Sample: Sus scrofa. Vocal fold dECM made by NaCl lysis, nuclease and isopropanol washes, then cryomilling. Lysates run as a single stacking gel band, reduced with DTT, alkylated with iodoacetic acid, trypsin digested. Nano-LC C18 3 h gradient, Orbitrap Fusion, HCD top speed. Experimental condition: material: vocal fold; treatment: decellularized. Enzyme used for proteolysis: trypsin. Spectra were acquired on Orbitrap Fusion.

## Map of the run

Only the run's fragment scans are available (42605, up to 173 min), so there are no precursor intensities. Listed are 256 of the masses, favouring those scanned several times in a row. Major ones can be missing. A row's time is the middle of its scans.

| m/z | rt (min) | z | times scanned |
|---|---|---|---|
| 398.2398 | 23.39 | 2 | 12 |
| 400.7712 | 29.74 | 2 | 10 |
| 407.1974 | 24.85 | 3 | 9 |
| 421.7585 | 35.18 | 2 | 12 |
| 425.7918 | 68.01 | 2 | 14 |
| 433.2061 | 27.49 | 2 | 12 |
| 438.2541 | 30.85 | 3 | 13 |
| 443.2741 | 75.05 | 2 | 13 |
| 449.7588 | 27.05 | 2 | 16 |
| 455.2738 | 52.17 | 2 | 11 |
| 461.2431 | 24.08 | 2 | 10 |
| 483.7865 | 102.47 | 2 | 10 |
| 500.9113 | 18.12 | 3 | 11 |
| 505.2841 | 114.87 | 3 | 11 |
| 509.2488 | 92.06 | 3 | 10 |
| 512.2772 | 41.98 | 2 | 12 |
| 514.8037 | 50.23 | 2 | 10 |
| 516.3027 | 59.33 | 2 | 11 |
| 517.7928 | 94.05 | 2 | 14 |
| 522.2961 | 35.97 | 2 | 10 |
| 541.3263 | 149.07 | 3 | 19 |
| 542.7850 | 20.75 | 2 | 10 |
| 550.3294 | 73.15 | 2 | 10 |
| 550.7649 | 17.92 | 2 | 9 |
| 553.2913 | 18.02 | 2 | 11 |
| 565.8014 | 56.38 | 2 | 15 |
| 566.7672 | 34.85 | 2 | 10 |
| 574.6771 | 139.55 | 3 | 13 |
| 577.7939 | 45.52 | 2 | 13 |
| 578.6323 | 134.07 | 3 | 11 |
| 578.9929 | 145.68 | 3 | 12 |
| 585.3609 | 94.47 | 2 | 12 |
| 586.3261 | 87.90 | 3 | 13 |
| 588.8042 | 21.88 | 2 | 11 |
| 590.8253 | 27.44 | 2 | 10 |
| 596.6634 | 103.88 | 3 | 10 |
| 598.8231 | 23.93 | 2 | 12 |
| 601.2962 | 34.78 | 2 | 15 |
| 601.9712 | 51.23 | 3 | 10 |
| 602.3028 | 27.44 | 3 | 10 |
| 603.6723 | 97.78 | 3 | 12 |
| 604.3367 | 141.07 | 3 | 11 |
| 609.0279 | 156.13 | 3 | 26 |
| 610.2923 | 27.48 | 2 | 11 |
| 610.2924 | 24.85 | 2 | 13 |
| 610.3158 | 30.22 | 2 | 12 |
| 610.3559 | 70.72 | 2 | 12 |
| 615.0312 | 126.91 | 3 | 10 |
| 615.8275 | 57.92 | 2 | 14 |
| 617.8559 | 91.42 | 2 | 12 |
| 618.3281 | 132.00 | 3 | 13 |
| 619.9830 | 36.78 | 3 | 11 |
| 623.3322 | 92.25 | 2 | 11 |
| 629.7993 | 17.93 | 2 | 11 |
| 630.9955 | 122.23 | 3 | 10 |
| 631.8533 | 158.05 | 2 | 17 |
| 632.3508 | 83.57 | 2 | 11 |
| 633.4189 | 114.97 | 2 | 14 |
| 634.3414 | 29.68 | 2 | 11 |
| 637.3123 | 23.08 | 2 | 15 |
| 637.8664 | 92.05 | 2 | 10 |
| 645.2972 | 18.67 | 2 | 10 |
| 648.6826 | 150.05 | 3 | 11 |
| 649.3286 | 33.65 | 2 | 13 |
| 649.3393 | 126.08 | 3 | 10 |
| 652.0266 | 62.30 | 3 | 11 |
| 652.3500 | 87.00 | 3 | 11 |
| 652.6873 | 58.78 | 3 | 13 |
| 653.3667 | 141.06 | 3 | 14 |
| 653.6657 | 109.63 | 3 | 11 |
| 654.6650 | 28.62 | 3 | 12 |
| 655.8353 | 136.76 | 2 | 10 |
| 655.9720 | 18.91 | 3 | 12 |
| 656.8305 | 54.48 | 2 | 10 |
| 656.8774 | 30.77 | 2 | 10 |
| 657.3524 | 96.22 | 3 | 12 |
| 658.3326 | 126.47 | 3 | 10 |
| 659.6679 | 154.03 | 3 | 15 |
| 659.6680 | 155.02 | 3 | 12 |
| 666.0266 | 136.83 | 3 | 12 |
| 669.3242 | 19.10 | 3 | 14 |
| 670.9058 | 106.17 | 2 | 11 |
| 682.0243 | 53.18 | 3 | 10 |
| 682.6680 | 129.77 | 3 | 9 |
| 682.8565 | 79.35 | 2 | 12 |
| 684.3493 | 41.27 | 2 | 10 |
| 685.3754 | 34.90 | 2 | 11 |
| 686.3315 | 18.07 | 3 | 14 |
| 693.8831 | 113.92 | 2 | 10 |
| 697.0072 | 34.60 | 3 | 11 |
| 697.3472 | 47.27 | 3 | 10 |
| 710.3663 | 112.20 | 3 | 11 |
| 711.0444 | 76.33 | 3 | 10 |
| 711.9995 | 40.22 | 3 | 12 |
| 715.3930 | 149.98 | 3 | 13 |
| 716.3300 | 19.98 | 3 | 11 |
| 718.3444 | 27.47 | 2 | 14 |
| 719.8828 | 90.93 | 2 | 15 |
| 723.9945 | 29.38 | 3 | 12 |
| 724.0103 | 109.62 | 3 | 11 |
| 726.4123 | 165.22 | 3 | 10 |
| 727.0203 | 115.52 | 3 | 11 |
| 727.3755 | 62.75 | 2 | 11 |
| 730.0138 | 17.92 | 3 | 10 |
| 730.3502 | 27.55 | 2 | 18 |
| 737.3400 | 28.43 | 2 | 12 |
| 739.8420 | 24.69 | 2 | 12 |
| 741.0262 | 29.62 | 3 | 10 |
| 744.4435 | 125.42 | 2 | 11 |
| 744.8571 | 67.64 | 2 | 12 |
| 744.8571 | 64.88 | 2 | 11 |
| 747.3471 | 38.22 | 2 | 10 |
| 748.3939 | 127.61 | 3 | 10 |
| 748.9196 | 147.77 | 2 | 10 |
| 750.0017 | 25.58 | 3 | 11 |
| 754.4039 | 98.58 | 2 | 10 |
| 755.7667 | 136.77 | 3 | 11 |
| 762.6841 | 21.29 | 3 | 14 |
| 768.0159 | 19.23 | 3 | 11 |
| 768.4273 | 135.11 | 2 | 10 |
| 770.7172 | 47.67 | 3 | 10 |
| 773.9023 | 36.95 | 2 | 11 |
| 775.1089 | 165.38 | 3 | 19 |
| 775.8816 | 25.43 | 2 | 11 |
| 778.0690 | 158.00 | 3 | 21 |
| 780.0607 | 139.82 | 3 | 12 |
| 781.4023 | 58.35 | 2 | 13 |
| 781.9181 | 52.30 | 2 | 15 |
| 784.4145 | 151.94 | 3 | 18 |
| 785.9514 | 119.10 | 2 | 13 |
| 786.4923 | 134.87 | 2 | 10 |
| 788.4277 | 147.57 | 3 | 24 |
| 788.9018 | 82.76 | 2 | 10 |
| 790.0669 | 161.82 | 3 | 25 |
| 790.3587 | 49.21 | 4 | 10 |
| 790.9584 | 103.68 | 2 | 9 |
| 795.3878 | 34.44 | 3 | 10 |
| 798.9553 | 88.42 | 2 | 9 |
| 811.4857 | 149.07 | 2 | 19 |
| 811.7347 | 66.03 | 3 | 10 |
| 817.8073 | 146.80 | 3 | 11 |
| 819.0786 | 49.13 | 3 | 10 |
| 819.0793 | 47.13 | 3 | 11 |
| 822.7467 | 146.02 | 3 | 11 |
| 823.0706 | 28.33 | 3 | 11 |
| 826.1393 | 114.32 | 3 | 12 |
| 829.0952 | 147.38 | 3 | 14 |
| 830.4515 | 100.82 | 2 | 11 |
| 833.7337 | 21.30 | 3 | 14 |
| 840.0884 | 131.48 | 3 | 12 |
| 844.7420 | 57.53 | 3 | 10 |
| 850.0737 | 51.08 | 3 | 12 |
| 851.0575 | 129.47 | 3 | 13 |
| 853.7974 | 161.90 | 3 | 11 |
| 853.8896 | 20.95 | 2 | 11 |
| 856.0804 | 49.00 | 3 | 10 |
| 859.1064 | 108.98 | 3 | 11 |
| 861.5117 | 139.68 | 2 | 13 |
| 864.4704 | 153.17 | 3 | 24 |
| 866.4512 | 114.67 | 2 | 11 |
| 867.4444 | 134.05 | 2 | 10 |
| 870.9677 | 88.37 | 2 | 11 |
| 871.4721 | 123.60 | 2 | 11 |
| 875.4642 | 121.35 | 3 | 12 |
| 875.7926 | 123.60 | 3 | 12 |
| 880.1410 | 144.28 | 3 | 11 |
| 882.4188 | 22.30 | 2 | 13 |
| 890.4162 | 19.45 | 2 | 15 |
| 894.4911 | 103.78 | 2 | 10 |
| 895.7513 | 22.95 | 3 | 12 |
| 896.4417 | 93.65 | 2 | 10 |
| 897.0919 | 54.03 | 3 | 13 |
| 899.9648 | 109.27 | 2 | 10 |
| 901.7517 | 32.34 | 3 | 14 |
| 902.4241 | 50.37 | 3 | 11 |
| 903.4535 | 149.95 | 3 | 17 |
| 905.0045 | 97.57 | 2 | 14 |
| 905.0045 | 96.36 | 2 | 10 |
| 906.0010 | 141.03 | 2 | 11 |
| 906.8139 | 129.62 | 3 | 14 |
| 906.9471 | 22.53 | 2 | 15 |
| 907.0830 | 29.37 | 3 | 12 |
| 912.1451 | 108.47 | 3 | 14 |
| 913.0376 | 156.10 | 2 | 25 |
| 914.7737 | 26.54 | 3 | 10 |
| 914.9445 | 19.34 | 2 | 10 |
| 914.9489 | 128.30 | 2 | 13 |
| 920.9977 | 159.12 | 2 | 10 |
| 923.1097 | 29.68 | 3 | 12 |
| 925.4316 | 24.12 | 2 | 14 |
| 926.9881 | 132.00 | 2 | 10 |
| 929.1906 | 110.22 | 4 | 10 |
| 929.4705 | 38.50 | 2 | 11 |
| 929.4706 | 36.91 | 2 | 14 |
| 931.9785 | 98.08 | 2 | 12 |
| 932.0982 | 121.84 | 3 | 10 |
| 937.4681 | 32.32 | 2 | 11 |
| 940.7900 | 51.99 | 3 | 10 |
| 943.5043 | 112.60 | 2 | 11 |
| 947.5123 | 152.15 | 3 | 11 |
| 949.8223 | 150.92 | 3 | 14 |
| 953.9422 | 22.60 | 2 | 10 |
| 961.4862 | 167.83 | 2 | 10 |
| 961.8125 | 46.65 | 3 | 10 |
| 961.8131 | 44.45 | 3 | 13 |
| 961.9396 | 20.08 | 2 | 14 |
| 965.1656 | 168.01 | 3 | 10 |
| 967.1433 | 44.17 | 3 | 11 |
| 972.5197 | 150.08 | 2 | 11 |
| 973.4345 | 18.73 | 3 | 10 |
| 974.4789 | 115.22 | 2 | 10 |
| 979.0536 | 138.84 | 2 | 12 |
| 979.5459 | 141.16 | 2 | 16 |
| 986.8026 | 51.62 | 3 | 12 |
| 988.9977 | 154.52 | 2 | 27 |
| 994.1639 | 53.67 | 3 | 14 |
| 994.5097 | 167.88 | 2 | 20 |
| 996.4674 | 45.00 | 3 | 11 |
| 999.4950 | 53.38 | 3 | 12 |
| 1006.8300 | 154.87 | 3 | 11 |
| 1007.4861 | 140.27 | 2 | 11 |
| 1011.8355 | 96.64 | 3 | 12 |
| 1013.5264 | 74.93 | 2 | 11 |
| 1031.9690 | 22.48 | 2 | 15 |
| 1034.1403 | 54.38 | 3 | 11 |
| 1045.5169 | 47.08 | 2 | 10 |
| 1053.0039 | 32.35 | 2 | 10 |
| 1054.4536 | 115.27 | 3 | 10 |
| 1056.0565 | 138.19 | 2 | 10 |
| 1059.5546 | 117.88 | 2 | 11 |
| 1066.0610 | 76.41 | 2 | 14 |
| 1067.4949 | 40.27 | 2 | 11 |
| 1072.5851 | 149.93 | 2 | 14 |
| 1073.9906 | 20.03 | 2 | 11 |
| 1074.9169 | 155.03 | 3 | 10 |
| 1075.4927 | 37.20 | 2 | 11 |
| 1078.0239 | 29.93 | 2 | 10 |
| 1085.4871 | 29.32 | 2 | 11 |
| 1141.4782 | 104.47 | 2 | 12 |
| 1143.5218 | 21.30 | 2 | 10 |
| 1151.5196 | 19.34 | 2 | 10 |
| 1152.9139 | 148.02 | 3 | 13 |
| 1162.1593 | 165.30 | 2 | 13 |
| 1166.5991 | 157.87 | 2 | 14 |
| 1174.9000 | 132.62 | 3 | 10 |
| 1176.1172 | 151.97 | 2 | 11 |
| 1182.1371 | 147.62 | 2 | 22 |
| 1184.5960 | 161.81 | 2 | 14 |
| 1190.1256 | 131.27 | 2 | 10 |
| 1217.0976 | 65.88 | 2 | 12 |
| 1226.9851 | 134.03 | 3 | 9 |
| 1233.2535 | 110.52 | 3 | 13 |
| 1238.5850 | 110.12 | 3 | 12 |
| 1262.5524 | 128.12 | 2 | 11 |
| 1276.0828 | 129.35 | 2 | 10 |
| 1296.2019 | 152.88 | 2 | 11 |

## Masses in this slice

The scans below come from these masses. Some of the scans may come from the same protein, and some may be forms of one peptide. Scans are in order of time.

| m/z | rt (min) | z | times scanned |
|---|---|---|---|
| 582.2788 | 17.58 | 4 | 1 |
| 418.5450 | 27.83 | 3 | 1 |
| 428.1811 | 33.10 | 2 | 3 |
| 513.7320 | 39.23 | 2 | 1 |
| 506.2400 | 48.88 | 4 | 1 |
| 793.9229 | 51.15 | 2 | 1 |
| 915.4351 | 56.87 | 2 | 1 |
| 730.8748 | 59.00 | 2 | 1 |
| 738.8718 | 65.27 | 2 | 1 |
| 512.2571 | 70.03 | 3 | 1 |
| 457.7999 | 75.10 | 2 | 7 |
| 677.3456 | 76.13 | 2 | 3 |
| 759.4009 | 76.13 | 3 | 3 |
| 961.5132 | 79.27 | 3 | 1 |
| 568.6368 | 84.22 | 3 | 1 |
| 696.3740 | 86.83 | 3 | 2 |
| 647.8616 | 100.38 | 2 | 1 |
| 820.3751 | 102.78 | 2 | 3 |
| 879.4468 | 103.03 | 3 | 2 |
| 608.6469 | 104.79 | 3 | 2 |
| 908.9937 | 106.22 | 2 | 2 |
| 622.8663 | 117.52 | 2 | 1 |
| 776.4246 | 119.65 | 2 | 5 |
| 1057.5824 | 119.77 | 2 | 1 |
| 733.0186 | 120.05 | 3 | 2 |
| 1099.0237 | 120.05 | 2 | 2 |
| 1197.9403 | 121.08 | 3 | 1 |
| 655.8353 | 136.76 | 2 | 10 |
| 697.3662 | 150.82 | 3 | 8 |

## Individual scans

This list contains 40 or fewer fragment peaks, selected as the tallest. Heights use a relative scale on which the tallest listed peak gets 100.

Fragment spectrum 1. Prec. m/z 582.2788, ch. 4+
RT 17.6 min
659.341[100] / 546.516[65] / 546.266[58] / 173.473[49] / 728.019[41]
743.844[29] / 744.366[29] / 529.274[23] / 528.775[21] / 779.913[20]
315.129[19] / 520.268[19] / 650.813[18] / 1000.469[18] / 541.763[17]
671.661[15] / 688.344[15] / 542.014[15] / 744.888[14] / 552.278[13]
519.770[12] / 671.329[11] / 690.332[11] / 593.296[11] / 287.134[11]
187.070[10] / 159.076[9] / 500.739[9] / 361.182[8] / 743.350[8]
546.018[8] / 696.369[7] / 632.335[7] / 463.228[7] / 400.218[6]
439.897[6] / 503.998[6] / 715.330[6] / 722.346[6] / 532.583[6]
Top candidate: unidentified

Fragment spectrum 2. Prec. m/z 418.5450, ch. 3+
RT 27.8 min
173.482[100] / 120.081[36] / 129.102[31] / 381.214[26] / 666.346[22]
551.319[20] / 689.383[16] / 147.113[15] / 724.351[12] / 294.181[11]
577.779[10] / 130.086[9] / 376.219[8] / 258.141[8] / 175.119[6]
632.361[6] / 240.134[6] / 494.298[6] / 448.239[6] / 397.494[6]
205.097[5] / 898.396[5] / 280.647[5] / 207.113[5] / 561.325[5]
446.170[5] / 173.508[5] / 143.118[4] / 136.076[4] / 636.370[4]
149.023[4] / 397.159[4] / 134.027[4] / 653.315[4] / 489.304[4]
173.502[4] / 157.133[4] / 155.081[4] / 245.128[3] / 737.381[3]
Top candidate: VKQC[Carboxymethyl]AN[Deamidated]GISFK (99%)
Source protein: Secretoglobin family 1D member 1 (SCGB1D1, A0A8D1PRN8)
Annotated peaks:
120.081  F immonium
129.102  y1-H2O
130.086  y1-NH3
147.113  y1
294.181  y2
381.214  y3
494.298  y4
551.319  y5
577.779  y10++
666.346  y6
737.381  y7
898.396  y8

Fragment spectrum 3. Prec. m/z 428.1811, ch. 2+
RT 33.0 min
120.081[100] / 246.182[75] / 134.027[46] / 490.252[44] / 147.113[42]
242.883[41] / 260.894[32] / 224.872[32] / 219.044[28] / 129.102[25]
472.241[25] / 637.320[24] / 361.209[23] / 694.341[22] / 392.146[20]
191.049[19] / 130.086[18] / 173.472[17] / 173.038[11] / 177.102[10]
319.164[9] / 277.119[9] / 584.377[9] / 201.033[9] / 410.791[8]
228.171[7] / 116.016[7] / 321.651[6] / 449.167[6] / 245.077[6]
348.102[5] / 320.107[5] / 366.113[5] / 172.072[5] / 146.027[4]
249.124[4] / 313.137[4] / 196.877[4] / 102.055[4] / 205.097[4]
Top candidate: C[Carboxymethyl]GFEDVK (99%)
Source protein: Secretoglobin family 1D member 1 (SCGB1D1, A0A8D1PRN8)
Annotated peaks:
102.055  E immonium
120.081  F immonium
129.102  y1-H2O
130.086  y1-NH3
134.027  a1
147.113  y1
177.102  internal GF-CO
191.049  a2
201.033  b2-H2O
205.097  internal GF
219.044  b2
228.171  y2-H2O
245.077  internal ED
246.182  y2
249.124  internal FE-CO
277.119  internal FE
319.164  y5++
348.102  b3-H2O
361.209  y3
366.113  b3
392.146  internal FED
449.167  internal GFED
472.241  y4-H2O
490.252  y4
637.320  y5
694.341  y6

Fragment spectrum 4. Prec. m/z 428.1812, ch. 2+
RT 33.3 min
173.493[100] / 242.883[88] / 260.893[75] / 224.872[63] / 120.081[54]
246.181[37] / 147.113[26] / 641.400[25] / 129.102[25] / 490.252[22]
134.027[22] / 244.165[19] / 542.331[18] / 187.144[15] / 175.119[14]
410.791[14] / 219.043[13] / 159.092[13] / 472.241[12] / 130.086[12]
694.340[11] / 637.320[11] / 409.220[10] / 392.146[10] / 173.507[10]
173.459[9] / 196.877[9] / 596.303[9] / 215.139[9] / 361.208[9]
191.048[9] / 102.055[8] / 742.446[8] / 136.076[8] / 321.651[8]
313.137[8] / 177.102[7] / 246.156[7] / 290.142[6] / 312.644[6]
The same precursor as scan 3 and at about the same time. The peaks in common include scan 3's b2, y1, y2, y3, y4, y5 and y6.
Top candidate: C[Carboxymethyl]GFEDVK (99%)
Source protein: Secretoglobin family 1D member 1 (SCGB1D1, A0A8D1PRN8)
Annotated peaks:
102.055  E immonium
120.081  F immonium
129.102  y1-H2O
130.086  y1-NH3
134.027  a1
147.113  y1
191.048  a2
219.043  b2
246.181  y2
361.208  y3
392.146  internal FED
472.241  y4-H2O
490.252  y4
637.320  y5
694.340  y6

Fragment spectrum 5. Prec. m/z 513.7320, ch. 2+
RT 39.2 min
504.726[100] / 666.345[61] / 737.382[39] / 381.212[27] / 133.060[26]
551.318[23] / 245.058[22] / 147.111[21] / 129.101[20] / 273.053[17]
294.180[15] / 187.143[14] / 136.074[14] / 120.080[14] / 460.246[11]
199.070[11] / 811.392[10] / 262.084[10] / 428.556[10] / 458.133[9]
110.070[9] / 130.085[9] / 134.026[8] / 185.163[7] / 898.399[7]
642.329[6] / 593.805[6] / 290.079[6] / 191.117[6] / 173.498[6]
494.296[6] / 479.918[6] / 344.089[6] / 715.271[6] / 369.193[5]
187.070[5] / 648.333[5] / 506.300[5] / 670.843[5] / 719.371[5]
Against scan 2, this peptide measures about 227.16 Da lighter. The peaks in common include that scan's y1, y2, y3, y4, y5, y6, y7 and y8.
Top candidate: QC[Carboxymethyl]AN[Deamidated]GISFK (99%)
Source protein: Secretoglobin family 1D member 1 (SCGB1D1, A0A8D1PRN8)
Annotated peaks:
120.080  F immonium
129.101  y1-H2O
130.085  y1-NH3
147.111  y1
187.070  internal AN[Deamidated]
262.084  a2
273.053  b2-NH3
290.079  b2
294.180  y2
344.089  b3-NH3
369.193  y7++
381.212  y3
458.133  b4-H2O
494.296  y4
504.726  parent-H2O++
551.318  y5
648.333  y6-H2O
666.345  y6
715.271  b7-H2O
719.371  y7-H2O
737.382  y7
898.399  y8

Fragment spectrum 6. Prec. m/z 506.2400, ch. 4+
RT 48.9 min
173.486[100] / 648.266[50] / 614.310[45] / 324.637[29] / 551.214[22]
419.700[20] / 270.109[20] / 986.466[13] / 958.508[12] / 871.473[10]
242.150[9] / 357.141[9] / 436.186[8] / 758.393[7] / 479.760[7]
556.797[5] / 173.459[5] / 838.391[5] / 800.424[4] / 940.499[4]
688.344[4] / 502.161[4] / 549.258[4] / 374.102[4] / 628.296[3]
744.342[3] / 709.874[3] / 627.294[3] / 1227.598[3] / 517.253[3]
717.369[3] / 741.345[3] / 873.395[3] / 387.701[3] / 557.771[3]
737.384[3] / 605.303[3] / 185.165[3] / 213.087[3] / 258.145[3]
Top candidate: IQLEHHISPGDFPDC[Carboxymethyl]QK (99%)
Source protein: EH domain containing 2 (EHD2, A0A8D0QZ29)
Annotated peaks:
213.087  internal PD
242.150  b2
258.145  y2-NH3
270.109  internal PGD
324.637  y5++
357.141  internal SPGD
374.102  internal PDC[Carboxymethyl]
436.186  y3
479.760  b8++
502.161  internal PDC[Carboxymethyl]Q
517.253  internal LEHH
551.214  y4
556.797  b10++
605.303  b11-H2O++
614.310  b11++
648.266  y5
758.393  b6
871.473  b7
940.499  b8-H2O
958.508  b8

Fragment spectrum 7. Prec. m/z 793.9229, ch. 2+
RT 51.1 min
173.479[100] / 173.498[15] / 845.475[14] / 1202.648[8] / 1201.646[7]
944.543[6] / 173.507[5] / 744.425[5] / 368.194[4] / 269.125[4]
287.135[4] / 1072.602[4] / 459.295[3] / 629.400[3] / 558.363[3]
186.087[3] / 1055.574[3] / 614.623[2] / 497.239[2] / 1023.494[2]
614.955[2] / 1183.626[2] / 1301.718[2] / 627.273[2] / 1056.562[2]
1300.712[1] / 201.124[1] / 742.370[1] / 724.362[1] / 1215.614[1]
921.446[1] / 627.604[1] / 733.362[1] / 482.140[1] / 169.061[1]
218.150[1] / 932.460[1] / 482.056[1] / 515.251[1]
Top candidate: none found

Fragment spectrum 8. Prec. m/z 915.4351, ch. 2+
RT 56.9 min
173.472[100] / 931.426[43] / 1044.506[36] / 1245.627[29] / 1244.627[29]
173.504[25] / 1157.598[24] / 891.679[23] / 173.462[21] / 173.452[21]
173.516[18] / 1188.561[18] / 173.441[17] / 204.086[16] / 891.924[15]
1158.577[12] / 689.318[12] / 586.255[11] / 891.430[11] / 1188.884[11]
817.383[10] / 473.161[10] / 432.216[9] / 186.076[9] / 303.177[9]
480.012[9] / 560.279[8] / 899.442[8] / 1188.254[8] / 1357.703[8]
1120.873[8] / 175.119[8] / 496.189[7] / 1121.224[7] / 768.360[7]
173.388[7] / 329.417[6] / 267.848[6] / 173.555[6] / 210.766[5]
Top candidate: DNENLSLLNQEQEQR (99%)
Source protein: Golgin subfamily A conserved domain-containing protein (A0A8D2A4B4)
Annotated peaks:
175.119  y1
303.177  y2
432.216  y3
473.161  b4
560.279  y4
586.255  b5
689.318  y5
768.360  b7-H2O
817.383  y6
899.442  b8
931.426  y7
1044.506  y8
1157.598  y9
1244.627  y10
1245.627  y10 13C
1357.703  y11

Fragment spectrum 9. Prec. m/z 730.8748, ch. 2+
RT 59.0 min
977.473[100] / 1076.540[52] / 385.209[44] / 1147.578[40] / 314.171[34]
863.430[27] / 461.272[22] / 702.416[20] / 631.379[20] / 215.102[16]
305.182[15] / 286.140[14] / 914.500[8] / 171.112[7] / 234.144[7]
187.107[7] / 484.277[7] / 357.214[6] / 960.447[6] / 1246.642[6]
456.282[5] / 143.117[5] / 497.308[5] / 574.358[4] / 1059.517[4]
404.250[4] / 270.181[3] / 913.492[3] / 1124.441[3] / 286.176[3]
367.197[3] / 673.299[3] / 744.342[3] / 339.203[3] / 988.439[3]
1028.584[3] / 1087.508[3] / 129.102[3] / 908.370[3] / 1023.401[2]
Top candidate: VDVAVNC[Carboxymethyl]AGIGVASK (99%)
Source protein: 3-hydroxyacyl-CoA dehydrogenase type-2 (HSD17B10, A0A8D1WB63)
Annotated peaks:
129.102  y1-H2O
143.117  internal VA-CO
171.112  internal VA
187.107  a2
215.102  b2
234.144  y2
270.181  internal VAV
286.140  internal DVA
286.176  a3
305.182  y3
314.171  b3
357.214  a4
367.197  b4-H2O
385.209  b4
404.250  y4
456.282  a5
461.272  y5
484.277  b5
574.358  y6
631.379  y7
702.416  y8
863.430  y9
960.447  y10-NH3
977.473  y10
1059.517  y11-NH3
1076.540  y11
1147.578  y12
1246.642  y13

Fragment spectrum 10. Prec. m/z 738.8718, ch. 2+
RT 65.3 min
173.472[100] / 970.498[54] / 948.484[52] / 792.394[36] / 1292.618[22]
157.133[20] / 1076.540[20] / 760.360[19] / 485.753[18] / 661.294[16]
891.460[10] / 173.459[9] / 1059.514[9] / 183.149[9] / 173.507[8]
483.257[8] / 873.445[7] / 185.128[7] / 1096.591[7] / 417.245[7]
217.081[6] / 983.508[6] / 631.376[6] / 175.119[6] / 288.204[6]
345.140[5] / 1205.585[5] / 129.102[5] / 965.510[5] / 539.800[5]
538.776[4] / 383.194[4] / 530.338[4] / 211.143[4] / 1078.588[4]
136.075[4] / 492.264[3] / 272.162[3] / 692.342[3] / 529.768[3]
Top candidate: AISEQGVC[Carboxymethyl]TLEIR (99%)
Source protein: Myosin-binding protein H (A0A8D1W4V3)
Annotated peaks:
157.133  a2
175.119  y1
185.128  b2
217.081  internal SE
272.162  b3
288.204  y2
345.140  internal SEQ
383.194  b4-H2O
417.245  y3
529.768  y9-H2O++
530.338  y4
538.776  y9++
631.376  y5
792.394  y6
873.445  y7-H2O
891.460  y7
948.484  y8
1059.514  y9-NH3
1076.540  y9
1205.585  y10
1292.618  y11

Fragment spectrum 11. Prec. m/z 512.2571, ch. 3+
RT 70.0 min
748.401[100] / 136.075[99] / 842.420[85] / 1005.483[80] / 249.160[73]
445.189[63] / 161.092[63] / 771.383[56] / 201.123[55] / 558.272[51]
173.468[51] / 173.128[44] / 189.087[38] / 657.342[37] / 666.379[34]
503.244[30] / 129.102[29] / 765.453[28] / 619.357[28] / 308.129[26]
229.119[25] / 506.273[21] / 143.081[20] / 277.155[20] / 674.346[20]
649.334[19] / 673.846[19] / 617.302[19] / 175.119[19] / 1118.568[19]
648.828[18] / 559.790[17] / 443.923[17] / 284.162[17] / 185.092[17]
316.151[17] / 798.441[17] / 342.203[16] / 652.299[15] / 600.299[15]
Top candidate: TSLDLYANVIHC[Carboxymethyl]K (99%)
Source protein: Isocitric dehydrogenase subunit gamma (A0A8D0V275)
Annotated peaks:
129.102  y1-H2O
136.075  Y immonium
161.092  a2
173.128  internal SL-CO
189.087  b2
201.123  internal SL
229.119  internal LD
249.160  internal LY-CO
277.155  internal LY
284.162  b3-H2O
308.129  y2
316.151  internal SLD
342.203  internal LDL
445.189  y3
503.244  y8++
558.272  y4
559.790  y9++
617.302  y10++
657.342  y5
673.846  y11++
674.346  y11++ 13C
771.383  y6
842.420  y7
1005.483  y8
1118.568  y9

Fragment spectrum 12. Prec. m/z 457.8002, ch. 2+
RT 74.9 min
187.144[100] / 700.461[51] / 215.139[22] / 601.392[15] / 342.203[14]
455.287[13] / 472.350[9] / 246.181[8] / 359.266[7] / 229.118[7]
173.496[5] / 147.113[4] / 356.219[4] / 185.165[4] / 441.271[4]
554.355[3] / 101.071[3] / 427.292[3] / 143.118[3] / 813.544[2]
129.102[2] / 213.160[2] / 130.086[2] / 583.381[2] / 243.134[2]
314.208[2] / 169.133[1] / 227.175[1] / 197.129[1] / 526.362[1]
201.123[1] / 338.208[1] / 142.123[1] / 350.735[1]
Top candidate: TLVEILVK (99%)
Source protein: Secretoglobin family 1D member 1 (SCGB1D1, A0A8D1PRN8)
Annotated peaks:
129.102  y1-H2O
130.086  y1-NH3
147.113  y1
185.165  internal LV-CO
187.144  a2
197.129  b2-H2O
201.123  internal VE-CO
213.160  internal LV
215.139  b2
227.175  internal IL
229.118  internal VE
243.134  internal EI
246.181  y2
314.208  b3
338.208  internal EIL-H2O
342.203  internal LVE
350.735  y6++
356.219  internal EIL
359.266  y3
455.287  internal LVEI
472.350  y4
583.381  y5-H2O
601.392  y5
700.461  y6
813.544  y7

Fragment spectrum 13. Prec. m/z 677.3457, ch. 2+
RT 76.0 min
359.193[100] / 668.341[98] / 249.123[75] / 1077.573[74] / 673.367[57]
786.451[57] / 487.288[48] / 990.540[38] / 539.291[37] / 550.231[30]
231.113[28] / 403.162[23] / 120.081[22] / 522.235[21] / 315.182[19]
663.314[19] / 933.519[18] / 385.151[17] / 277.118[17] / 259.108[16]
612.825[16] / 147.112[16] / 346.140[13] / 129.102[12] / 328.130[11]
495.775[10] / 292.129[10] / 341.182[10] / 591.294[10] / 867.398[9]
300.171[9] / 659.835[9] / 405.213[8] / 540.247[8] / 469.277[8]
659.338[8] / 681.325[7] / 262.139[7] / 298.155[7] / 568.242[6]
Top candidate: EFSGFLWKPDK (99%)
Source protein: Secretoglobin family 1D member 1 (SCGB1D1, A0A8D1PRN8)
Annotated peaks:
120.081  F immonium
129.102  y1-H2O
147.112  y1
249.123  a2
259.108  b2-H2O
262.139  y2
277.118  b2
292.129  internal FSG
300.171  internal LW
315.182  internal WK
341.182  y3-H2O
346.140  b3-H2O
359.193  y3
403.162  b4-H2O
405.213  internal SGFL
469.277  y4-H2O
487.288  y4
495.775  y8++
539.291  y9++
540.247  a5
550.231  b5-H2O
568.242  b5
612.825  y10++
663.314  b6-H2O
668.341  parent-H2O++
673.367  y5
681.325  b6
786.451  y6
867.398  b7
933.519  y7
990.540  y8
1077.573  y9

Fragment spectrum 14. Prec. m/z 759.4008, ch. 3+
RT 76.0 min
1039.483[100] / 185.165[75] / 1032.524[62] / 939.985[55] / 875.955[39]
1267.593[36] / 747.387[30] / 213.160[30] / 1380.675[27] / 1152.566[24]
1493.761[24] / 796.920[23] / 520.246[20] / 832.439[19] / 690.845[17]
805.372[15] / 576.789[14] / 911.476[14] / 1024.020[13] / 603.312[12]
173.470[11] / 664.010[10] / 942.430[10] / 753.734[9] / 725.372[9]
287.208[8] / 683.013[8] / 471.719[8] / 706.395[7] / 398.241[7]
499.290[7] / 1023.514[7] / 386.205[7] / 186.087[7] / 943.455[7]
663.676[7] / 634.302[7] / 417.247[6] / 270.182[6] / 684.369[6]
Top candidate: LVGQGASAVLLDLPHSDGEAQAK (99%)
Source protein: 3-hydroxyacyl-CoA dehydrogenase type-2 (HSD17B10, A0A8D1WB63)
Annotated peaks:
185.165  a2
186.087  internal GQ
213.160  b2
270.182  b3
398.241  b4
417.247  y4
471.719  y9++
520.246  y10++
576.789  y11++
603.312  y6
634.302  y12++
684.369  b8
690.845  y13++
747.387  y14++
753.734  parent-NH3+++
796.920  y15++
805.372  y8
832.439  y16++
875.955  y17++
911.476  y18++
939.985  y19++
942.430  y9
1023.514  y21-H2O++
1024.020  y21-NH3++
1032.524  y21++
1039.483  y10
1152.566  y11
1267.593  y12
1380.675  y13
1493.761  y14

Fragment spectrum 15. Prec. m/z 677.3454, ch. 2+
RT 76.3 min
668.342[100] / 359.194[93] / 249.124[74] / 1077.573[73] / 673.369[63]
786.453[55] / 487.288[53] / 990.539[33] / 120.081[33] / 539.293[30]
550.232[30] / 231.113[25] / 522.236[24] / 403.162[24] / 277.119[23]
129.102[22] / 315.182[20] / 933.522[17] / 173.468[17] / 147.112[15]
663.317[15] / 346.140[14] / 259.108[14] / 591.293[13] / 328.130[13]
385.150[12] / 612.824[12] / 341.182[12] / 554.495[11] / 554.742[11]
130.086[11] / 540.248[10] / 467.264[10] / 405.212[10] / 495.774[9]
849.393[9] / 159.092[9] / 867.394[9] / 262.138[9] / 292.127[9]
The same precursor as scan 13 and at about the same time. Shared peaks include that scan's y5, y6, y7, y8, y8++, y9, y9++ and y10++.
Top candidate: EFSGFLWKPDK (99%)
Source protein: Secretoglobin family 1D member 1 (SCGB1D1, A0A8D1PRN8)
Annotated peaks:
120.081  F immonium
129.102  y1-H2O
130.086  y1-NH3
147.112  y1
159.092  W immonium
249.124  a2
259.108  b2-H2O
262.138  y2
277.119  b2
292.127  internal FSG
315.182  internal WK
341.182  y3-H2O
346.140  b3-H2O
359.194  y3
403.162  b4-H2O
405.212  internal SGFL
467.264  y7++
487.288  y4
495.774  y8++
539.293  y9++
550.232  b5-H2O
612.824  y10++
663.317  b6-H2O
668.342  parent-H2O++
673.369  y5
786.453  y6
849.393  b7-H2O
867.394  b7
933.522  y7
990.539  y8
1077.573  y9

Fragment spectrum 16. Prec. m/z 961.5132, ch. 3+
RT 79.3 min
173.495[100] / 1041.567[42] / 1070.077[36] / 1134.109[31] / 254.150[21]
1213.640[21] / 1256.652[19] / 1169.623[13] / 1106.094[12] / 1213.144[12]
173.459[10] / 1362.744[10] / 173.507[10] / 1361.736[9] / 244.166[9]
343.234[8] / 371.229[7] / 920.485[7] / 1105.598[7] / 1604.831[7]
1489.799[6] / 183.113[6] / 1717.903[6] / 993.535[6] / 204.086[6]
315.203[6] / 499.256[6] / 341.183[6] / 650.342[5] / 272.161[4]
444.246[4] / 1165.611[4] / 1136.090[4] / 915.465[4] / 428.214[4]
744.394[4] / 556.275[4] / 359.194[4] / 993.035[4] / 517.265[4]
Top candidate: VTAVSSAGAGPPAVLDQPVHIQETIEAPK (99%)
Source protein: Myosin-binding protein H (A0A8D1W4V3)
Annotated peaks:
183.113  b2-H2O
244.166  y2
254.150  b3-H2O
272.161  b3
315.203  y3
343.234  a4
359.194  internal TAVS
371.229  b4
444.246  y4
744.394  b9
993.035  y18++
993.535  y18++ 13C
1041.567  y19++
1070.077  y20++
1105.598  y21++
1106.094  y21++ 13C
1134.109  y22++
1165.611  b14
1169.623  y23++
1213.144  y24++
1213.640  y24++ 13C
1256.652  y25++
1361.736  y12
1362.744  y12 13C
1489.799  y13
1604.831  y14
1717.903  b19

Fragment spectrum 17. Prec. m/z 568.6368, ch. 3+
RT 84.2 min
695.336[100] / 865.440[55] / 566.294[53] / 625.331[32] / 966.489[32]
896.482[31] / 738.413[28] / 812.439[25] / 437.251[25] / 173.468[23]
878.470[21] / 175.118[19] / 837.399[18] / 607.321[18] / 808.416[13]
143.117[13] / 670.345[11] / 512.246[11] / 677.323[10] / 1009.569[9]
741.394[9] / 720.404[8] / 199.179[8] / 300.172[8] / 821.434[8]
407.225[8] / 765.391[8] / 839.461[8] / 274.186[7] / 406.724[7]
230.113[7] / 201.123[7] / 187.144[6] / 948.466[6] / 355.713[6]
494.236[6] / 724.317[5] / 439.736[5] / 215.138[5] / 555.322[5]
Top candidate: TATHTLITGLEEYVR (99%)
Source protein: Large proline-rich protein BAG6 (BAG6, A5D9M6)
Annotated peaks:
175.118  y1
187.144  internal TL-CO
215.138  internal TL
274.186  y2
437.251  y3
439.736  b9-H2O++
494.236  b5-H2O
512.246  b5
566.294  y4
607.321  b6-H2O
625.331  b6
677.323  y5-H2O
695.336  y5
720.404  b7-H2O
738.413  b7
765.391  b14++
808.416  y6
839.461  b8
865.440  y7
878.470  b9-H2O
896.482  b9
966.489  y8
1009.569  b10

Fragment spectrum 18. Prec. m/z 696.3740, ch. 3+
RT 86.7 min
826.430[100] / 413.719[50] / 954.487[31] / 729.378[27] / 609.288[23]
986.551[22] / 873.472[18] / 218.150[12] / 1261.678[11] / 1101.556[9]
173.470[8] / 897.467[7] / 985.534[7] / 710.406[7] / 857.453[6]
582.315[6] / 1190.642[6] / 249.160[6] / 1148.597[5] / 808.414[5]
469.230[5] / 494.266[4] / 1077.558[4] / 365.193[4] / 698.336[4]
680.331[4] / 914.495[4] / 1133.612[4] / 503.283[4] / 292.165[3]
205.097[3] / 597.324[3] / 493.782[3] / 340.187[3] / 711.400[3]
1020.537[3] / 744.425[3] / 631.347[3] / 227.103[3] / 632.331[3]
Top candidate: IYKPELELFGAPPEAVDAK (99%)
Source protein: Secretoglobin family 1D member 1 (SCGB1D1, A0A8D1PRN8)
Annotated peaks:
205.097  internal FG
218.150  y2
227.103  internal PE
249.160  a2
292.165  internal YK
340.187  internal PEL
365.193  y7++
413.719  y8++
469.230  y10-NH3++
493.782  b8++
503.283  y5
582.315  internal PELEL
609.288  internal PPEAVD
631.347  b5
632.331  y6
729.378  y7
744.425  b6
808.414  y8-H2O
826.430  y8
873.472  b7
897.467  y9
954.487  y10
986.551  b8
1101.556  y11
1133.612  b9
1190.642  b10
1261.678  b11

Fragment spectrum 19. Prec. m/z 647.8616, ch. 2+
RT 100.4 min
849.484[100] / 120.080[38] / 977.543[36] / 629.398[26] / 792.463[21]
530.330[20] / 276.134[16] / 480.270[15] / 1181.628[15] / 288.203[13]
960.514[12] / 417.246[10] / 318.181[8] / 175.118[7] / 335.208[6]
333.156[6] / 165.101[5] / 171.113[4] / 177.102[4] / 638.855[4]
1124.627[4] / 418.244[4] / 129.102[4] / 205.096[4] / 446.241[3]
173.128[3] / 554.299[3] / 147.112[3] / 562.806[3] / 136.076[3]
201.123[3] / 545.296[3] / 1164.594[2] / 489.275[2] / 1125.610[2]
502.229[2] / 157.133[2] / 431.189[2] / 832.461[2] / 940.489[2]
Top candidate: LGFQGYVLELR (99%)
Source protein: Myosin-binding protein H (A0A8D1W4V3)
Annotated peaks:
120.080  F immonium
136.076  Y immonium
171.113  b2
175.118  y1
177.102  internal GF-CO
205.096  internal GF
276.134  internal FQ
288.203  y2
318.181  b3
333.156  internal GFQ
417.246  y3
418.244  a4
446.241  b4
480.270  y8-H2O++
489.275  y8++
530.330  y4
554.299  y9-NH3++
562.806  y9++
629.398  y5
638.855  parent-H2O++
792.463  y6
832.461  y7-NH3
849.484  y7
960.514  y8-NH3
977.543  y8
1181.628  y10

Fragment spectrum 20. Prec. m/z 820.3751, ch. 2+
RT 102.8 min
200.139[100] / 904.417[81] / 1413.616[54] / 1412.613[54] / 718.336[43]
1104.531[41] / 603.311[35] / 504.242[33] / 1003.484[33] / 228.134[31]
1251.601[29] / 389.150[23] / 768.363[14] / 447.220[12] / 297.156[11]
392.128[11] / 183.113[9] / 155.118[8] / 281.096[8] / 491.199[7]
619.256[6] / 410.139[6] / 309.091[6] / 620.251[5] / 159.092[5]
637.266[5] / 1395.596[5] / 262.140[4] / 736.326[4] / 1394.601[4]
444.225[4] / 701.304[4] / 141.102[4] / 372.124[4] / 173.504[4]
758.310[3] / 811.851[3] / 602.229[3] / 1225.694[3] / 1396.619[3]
Top candidate: NIC[Carboxymethyl]FTVWDVGGQDK (99%)
Source protein: a variant or close relative of ARF GTPase 3 (A0A8D1CVJ7)
Annotated peaks:
159.092  W immonium
200.139  a2
228.134  b2
262.140  y2
281.096  internal C[Carboxymethyl]F-CO
309.091  internal C[Carboxymethyl]F
372.124  b3-NH3
389.150  b3
392.128  internal C[Carboxymethyl]FT-H2O
410.139  internal C[Carboxymethyl]FT
447.220  y4
504.242  y5
603.311  y6
619.256  b5-H2O
637.266  b5
701.304  y7-NH3
718.336  y7
904.417  y8
1003.484  y9
1104.531  y10
1251.601  y11
1394.601  y12-H2O
1395.596  y12-NH3
1412.613  y12
1413.616  y12 13C

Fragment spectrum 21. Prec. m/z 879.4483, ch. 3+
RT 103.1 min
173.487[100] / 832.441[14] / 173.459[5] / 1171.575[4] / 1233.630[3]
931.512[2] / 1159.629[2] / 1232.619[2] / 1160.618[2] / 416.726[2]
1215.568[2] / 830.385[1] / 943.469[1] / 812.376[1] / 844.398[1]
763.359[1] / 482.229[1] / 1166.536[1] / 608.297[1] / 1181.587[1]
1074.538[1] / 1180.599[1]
Top candidate: VQETGDTVISNAYVDLVPTSDTLAK (90%)
Source protein: Peroxisomal multifunctional enzyme type 2 (A0A8D1VGU5)
Annotated peaks:
416.726  y8++
812.376  b8-H2O
830.385  b8
832.441  y8
931.512  y9
943.469  b9
1159.629  y11
1215.568  b12

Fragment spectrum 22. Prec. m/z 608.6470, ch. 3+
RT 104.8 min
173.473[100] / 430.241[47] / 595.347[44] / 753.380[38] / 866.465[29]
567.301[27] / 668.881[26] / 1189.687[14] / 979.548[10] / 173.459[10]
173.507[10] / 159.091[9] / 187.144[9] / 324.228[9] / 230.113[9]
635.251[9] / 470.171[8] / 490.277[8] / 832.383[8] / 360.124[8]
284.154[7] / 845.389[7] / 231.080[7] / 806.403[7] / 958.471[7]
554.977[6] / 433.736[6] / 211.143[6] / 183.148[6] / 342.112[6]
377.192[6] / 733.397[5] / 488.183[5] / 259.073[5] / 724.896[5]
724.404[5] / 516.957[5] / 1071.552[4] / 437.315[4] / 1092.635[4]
Top candidate: C[Carboxymethyl]PTQFPLILWHPSAR (99%)
Source protein: Protein Niban 2 (A0A480IMC0)
Annotated peaks:
159.091  W immonium
183.148  internal PL-CO
211.143  internal PL
230.113  internal TQ
231.080  a2
259.073  b2
284.154  y5++
324.228  internal PLI
342.112  b3-H2O
360.124  b3
377.192  y6++
430.241  y4
433.736  y7++
437.315  internal PLIL
470.171  b4-H2O
488.183  b4
490.277  y8++
554.977  y14+++
567.301  y5
595.347  y10++
635.251  b5
668.881  y11++
724.404  y12-NH3++
753.380  y6
845.389  b7
866.465  y7
958.471  b8
979.548  y8
1071.552  b9
1092.635  y9
1189.687  y10

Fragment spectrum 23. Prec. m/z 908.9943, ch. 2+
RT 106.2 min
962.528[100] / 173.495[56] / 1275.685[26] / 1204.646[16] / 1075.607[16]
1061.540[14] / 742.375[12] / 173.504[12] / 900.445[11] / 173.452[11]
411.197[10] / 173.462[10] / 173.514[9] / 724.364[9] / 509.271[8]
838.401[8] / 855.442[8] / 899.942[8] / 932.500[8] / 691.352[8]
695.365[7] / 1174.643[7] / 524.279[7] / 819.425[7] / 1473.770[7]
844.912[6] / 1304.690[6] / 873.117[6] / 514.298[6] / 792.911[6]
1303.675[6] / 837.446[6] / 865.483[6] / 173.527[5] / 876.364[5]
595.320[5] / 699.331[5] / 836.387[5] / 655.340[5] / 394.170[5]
Top candidate: SLGGGGLAEIPGLSVNFTK (90%)
Source protein: Peroxisomal multifunctional enzyme type 2 (A0A8D1VGU5)
Annotated peaks:
411.197  b6-H2O
509.271  y4
524.279  b7-H2O
595.320  b8-H2O
695.365  y6
724.364  b9-H2O
742.375  b9
837.446  b10-H2O
855.442  b10
865.483  y8
962.528  y9
1075.607  y10
1204.646  y11
1275.685  y12

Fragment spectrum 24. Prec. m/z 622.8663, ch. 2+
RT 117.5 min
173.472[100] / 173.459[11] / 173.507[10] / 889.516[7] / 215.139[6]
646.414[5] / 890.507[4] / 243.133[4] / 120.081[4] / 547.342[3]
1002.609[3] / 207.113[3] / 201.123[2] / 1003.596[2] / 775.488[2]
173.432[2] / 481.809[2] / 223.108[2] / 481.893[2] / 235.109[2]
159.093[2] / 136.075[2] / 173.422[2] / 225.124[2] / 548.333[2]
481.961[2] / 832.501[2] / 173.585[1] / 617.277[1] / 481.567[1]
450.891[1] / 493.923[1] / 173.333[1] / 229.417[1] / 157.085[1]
Top candidate: ELLGWVSTLVK (99%)
Source protein: Microtubule-actin cross-linking factor 1 (A0A4X1VUN3)
Annotated peaks:
159.093  W immonium
215.139  a2
225.124  b2-H2O
243.133  b2
547.342  y5
646.414  y6
832.501  y7
889.516  y8
1002.609  y9

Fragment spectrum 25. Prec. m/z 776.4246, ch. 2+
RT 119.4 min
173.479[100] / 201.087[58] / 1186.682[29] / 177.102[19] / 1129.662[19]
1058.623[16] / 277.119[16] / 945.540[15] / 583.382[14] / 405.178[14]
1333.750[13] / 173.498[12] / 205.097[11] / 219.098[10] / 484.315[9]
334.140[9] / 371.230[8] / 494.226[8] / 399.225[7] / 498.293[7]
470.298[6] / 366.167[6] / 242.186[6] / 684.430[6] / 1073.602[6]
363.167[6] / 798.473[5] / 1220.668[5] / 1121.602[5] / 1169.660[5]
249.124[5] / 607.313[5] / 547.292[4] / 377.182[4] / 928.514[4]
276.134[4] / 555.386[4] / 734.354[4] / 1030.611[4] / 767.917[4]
Top candidate: LKEIVTNFLAGFEA (99%)
Source protein: ATP synthase F(1) complex subunit alpha, mitochondrial (ATP5F1A, P80021)
Annotated peaks:
177.102  internal GF-CO
201.087  y2-H2O
205.097  internal GF
219.098  y2
242.186  b2
249.124  internal FE-CO
276.134  internal AGF
277.119  internal FE
334.140  internal GFE
363.167  internal TNF
366.167  y3
371.230  b3
405.178  y4-H2O
470.298  internal KEIV
484.315  b4
494.226  y5
555.386  a5
583.382  b5
607.313  y6
684.430  b6
767.917  parent-NH3++
798.473  b7
928.514  b8-NH3
945.540  b8
1058.623  b9
1129.662  b10
1169.660  b11-NH3
1186.682  b11
1333.750  b12

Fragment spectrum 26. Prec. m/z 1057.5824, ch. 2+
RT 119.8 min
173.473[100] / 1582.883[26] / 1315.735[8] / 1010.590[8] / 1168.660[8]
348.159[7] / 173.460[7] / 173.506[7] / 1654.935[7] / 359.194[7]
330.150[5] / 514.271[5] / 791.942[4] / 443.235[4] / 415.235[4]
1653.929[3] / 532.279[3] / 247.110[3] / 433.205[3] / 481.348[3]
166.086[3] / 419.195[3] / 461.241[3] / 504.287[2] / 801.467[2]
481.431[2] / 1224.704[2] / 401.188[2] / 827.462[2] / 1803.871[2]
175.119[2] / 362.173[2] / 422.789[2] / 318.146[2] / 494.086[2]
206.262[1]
Top candidate: VM[Oxidation]TIAPGLFGTPLLNTLPDK (90%)
Source protein: 3-hydroxyacyl-CoA dehydrogenase type-2 (HSD17B10, A0A8D1WB63)
Annotated peaks:
247.110  b2
330.150  b3-H2O
348.159  b3
359.194  y3
362.173  internal M[Oxidation]TI
415.235  internal PGLF
443.235  b4-H2O
461.241  b4
504.287  a5
514.271  b5-H2O
532.279  b5
791.942  y15++
827.462  y16++
1010.590  y9
1168.660  y11
1315.735  y12
1582.883  y15
1653.929  y16
1654.935  y16 13C

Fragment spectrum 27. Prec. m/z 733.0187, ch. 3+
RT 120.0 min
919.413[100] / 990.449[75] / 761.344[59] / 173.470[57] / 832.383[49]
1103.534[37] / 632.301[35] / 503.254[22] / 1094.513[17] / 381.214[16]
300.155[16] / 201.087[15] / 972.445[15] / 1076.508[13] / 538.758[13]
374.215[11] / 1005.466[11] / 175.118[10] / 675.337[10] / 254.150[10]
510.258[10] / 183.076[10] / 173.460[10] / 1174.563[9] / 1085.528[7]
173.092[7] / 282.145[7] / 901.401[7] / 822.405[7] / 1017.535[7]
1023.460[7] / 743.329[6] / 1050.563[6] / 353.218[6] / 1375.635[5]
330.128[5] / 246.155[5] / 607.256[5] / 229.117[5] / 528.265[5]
Top candidate: EAVVEFFNSALASAEEEQAR (99%)
Source protein: Golgin subfamily A conserved domain-containing protein (A0A8D2A4B4)
Annotated peaks:
173.092  a2
175.118  y1
183.076  b2-H2O
201.087  b2
229.117  internal VE
246.155  y2
282.145  b3-H2O
300.155  b3
330.128  internal AEE
374.215  y3
381.214  b4-H2O
503.254  y4
510.258  b5-H2O
528.265  b5
632.301  y5
675.337  b6
743.329  y6-H2O
761.344  y6
822.405  b7
832.383  y7
901.401  y8-H2O
919.413  y8
972.445  y9-H2O
990.449  y9
1005.466  b9-H2O
1076.508  b10-H2O
1085.528  y10-H2O
1094.513  b10
1103.534  y10
1174.563  y11
1375.635  y13

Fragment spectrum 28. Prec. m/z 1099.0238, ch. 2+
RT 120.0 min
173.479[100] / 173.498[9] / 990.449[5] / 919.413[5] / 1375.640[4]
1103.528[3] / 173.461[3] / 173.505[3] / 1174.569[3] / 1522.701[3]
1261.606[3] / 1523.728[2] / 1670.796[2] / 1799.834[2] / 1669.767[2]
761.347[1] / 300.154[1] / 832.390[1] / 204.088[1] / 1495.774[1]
The same neutral mass as scan 27, at another charge and at about the same time. Recurring here: scan 27's b3, y6, y7, y8, y9, y10, y11 and y13.
Top candidate: EAVVEFFNSALASAEEEQAR (99%)
Source protein: Golgin subfamily A conserved domain-containing protein (A0A8D2A4B4)
Annotated peaks:
300.154  b3
761.347  y6
832.390  y7
919.413  y8
990.449  y9
1103.528  y10
1174.569  y11
1261.606  y12
1375.640  y13
1522.701  y14
1669.767  y15

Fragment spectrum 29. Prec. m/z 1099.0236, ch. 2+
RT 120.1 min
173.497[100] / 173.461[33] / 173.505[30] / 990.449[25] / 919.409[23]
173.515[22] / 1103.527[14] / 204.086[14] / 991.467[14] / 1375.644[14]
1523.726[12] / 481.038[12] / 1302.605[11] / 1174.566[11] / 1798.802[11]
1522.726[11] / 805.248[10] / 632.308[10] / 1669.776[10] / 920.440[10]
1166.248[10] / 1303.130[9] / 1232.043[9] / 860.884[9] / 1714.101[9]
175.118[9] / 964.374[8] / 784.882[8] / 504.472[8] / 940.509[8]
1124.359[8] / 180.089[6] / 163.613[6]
Same precursor as scan 28 and at about the same time. The peaks in common include that scan's y8, y9, y10, y11, y13, y14 and y15.
Top candidate: EAVVEFFNSALASAEEEQAR (99%)
Source protein: Golgin subfamily A conserved domain-containing protein (A0A8D2A4B4)
Annotated peaks:
175.118  y1
632.308  y5
919.409  y8
990.449  y9
1103.527  y10
1174.566  y11
1375.644  y13
1522.726  y14
1523.726  y14 13C
1669.776  y15
1798.802  y16

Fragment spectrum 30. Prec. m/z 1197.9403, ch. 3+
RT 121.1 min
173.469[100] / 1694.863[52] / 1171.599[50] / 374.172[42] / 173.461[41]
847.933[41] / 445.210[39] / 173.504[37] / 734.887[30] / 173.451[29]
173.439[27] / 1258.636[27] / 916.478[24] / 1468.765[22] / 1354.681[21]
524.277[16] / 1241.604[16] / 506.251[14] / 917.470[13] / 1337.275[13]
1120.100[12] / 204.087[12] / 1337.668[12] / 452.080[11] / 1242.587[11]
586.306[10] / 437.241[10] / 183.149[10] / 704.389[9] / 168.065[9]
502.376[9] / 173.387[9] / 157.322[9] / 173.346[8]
Top candidate: QVVSVVQDEEAGLPFEAVPEPLSPASPDSVTELR (60%) / something else (40%)
Source protein: Protein Niban 2 (A0A480IMC0), if the peptide is right
Annotated peaks:
374.172  internal PFE
437.241  internal PEPL
445.210  internal PFEA
586.306  y11++
704.389  y6
734.887  y14++
847.933  y16++
916.478  y8
1171.599  y11
1241.604  b12
1258.636  y12
1337.668  b13-NH3
1354.681  b13
1468.765  y14
1694.863  y16

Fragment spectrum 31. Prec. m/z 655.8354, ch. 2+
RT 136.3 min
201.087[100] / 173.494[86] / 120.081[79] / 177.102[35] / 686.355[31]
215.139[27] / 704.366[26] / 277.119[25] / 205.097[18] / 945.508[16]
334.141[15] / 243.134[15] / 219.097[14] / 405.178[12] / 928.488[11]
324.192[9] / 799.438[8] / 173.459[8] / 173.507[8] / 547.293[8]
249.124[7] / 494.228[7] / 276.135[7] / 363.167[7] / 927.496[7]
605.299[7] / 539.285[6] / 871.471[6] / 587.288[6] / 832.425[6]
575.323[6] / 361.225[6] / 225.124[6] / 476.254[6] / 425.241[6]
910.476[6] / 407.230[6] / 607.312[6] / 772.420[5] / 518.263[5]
Against scan 25, the neutral mass is about 241.18 Da lighter. Recurring here: that scan's y2, y5 and y6. Moved by the same mass: that scan's b4 to 243.134 (b2 here), b8 to 704.366 (b6 here), b11 to 945.508 (b9 here).
Top candidate: EIVTNFLAGFEA (90%)
Source protein: ATP synthase F(1) complex subunit alpha, mitochondrial (ATP5F1A, P80021)
Annotated peaks:
120.081  F immonium
177.102  internal GF-CO
201.087  y2-H2O
205.097  internal GF
215.139  a2
219.097  y2
225.124  b2-H2O
243.134  b2
249.124  internal FE-CO
276.135  internal AGF
277.119  internal FE
324.192  b3-H2O
334.141  internal GFE
363.167  internal TNF
405.178  y4-H2O
425.241  b4-H2O
476.254  internal TNFL
494.228  y5
539.285  b5-H2O
607.312  y6
686.355  b6-H2O
704.366  b6
799.438  b7-H2O
927.496  b9-H2O
928.488  b9-NH3
945.508  b9

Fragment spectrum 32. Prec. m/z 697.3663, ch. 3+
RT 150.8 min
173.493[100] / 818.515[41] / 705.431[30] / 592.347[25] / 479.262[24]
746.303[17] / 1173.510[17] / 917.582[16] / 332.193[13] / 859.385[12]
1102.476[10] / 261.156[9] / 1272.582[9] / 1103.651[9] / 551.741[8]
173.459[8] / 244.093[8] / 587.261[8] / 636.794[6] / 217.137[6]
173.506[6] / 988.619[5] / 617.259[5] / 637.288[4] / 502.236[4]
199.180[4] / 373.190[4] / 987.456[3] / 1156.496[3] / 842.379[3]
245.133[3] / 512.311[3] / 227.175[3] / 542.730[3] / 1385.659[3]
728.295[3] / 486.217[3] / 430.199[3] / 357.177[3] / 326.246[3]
Top candidate: MLQEDELQDAVLLLFANK (99%)
Source protein: a variant or close relative of ARF GTPase 3 (A0A8D1CVJ7)
Annotated peaks:
199.180  internal LL-CO
217.137  a2
227.175  internal LL
244.093  internal QD
245.133  b2
261.156  y2
326.246  internal VLL
332.193  y3
357.177  internal LQD
373.190  b3
479.262  y4
486.217  internal LQED
502.236  b4
592.347  y5
617.259  b5
705.431  y6
728.295  b6-H2O
746.303  b6
818.515  y7
859.385  b7
917.582  y8
987.456  b8
988.619  y9
1102.476  b9
1103.651  y10
1156.496  b10-NH3
1173.510  b10
1272.582  b11
1385.659  b12

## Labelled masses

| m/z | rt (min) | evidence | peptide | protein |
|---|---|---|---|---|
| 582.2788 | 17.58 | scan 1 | unknown | - |
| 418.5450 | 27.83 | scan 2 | VKQC[Carboxymethyl]AN[Deamidated]GISFK | SCGB1D1 |
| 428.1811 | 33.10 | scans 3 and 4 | C[Carboxymethyl]GFEDVK | SCGB1D1 |
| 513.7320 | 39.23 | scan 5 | QC[Carboxymethyl]AN[Deamidated]GISFK | SCGB1D1 |
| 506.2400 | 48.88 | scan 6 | IQLEHHISPGDFPDC[Carboxymethyl]QK | EHD2 |
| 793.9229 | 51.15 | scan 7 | unknown | - |
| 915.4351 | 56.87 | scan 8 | DNENLSLLNQEQEQR | Golgin subfamily A conserved domain-containing protein (A0A8D2A4B4) |
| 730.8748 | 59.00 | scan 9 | VDVAVNC[Carboxymethyl]AGIGVASK | HSD17B10 |
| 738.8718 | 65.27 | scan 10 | AISEQGVC[Carboxymethyl]TLEIR | Myosin-binding protein H (A0A8D1W4V3) |
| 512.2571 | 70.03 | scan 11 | TSLDLYANVIHC[Carboxymethyl]K | Isocitric dehydrogenase subunit gamma (A0A8D0V275) |
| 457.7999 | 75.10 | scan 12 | TLVEILVK | SCGB1D1 |
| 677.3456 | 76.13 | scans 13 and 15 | EFSGFLWKPDK | SCGB1D1 |
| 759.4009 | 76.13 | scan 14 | LVGQGASAVLLDLPHSDGEAQAK | HSD17B10 |
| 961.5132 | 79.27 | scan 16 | VTAVSSAGAGPPAVLDQPVHIQETIEAPK | Myosin-binding protein H (A0A8D1W4V3) |
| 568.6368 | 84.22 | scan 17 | TATHTLITGLEEYVR | BAG6 |
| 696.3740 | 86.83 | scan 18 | IYKPELELFGAPPEAVDAK | SCGB1D1 |
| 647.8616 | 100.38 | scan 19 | LGFQGYVLELR | Myosin-binding protein H (A0A8D1W4V3) |
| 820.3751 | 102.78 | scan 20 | NIC[Carboxymethyl]FTVWDVGGQDK | a variant or close relative of ARF GTPase 3 (A0A8D1CVJ7) |
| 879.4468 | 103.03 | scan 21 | VQETGDTVISNAYVDLVPTSDTLAK | Peroxisomal multifunctional enzyme type 2 (A0A8D1VGU5) |
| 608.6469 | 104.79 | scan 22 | C[Carboxymethyl]PTQFPLILWHPSAR | Protein Niban 2 (A0A480IMC0) |
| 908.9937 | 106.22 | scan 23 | SLGGGGLAEIPGLSVNFTK | Peroxisomal multifunctional enzyme type 2 (A0A8D1VGU5) |
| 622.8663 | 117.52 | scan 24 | ELLGWVSTLVK | Microtubule-actin cross-linking factor 1 (A0A4X1VUN3) |
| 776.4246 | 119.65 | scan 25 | LKEIVTNFLAGFEA | ATP5F1A |
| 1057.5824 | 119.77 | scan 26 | VM[Oxidation]TIAPGLFGTPLLNTLPDK | HSD17B10 |
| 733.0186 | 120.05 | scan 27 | EAVVEFFNSALASAEEEQAR | Golgin subfamily A conserved domain-containing protein (A0A8D2A4B4) |
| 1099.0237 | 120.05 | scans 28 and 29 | EAVVEFFNSALASAEEEQAR | Golgin subfamily A conserved domain-containing protein (A0A8D2A4B4) |
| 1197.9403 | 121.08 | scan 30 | QVVSVVQDEEAGLPFEAVPEPLSPASPDSVTELR (uncertain) | Protein Niban 2 (A0A480IMC0), if the peptide is right |
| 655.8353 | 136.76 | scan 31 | EIVTNFLAGFEA | ATP5F1A |
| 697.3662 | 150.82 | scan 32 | MLQEDELQDAVLLLFANK | a variant or close relative of ARF GTPase 3 (A0A8D1CVJ7) |

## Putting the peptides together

- Scans 2, 3, 4, 5, 12, 13, 15 and 18: 6 peptides of Secretoglobin family 1D member 1 (SCGB1D1, A0A8D1PRN8). These scans cover residues 30-59, 62-72, 80-87 and 89-95 of its 111 residues.
- Scans 8, 27, 28 and 29: 2 peptides of Golgin subfamily A conserved domain-containing protein (A0A8D2A4B4). These scans cover residues 516-530 and 754-773 of its 1042 residues.
- Scans 9, 14 and 26: 3 peptides of 3-hydroxyacyl-CoA dehydrogenase type-2 (HSD17B10, A0A8D1WB63). These scans cover residues 62-84, 117-131 and 225-244 of its 293 residues.
- Scans 10, 16 and 19: 3 peptides of Myosin-binding protein H (A0A8D1W4V3). These scans cover residues 134-144, 179-207 and 464-476 of its 515 residues.
- Scans 20 and 32: 2 peptides of ARF GTPase 3 (A0A8D1CVJ7) or of its close relatives.
- Scans 21 and 23: 2 peptides of Peroxisomal multifunctional enzyme type 2 (A0A8D1VGU5). These scans cover residues 386-404 and 591-615 of its 737 residues.
- Scans 25 and 31: 2 peptides of ATP synthase F(1) complex subunit alpha, mitochondrial (ATP5F1A, P80021). These scans cover residues 540-553 of its 553 residues.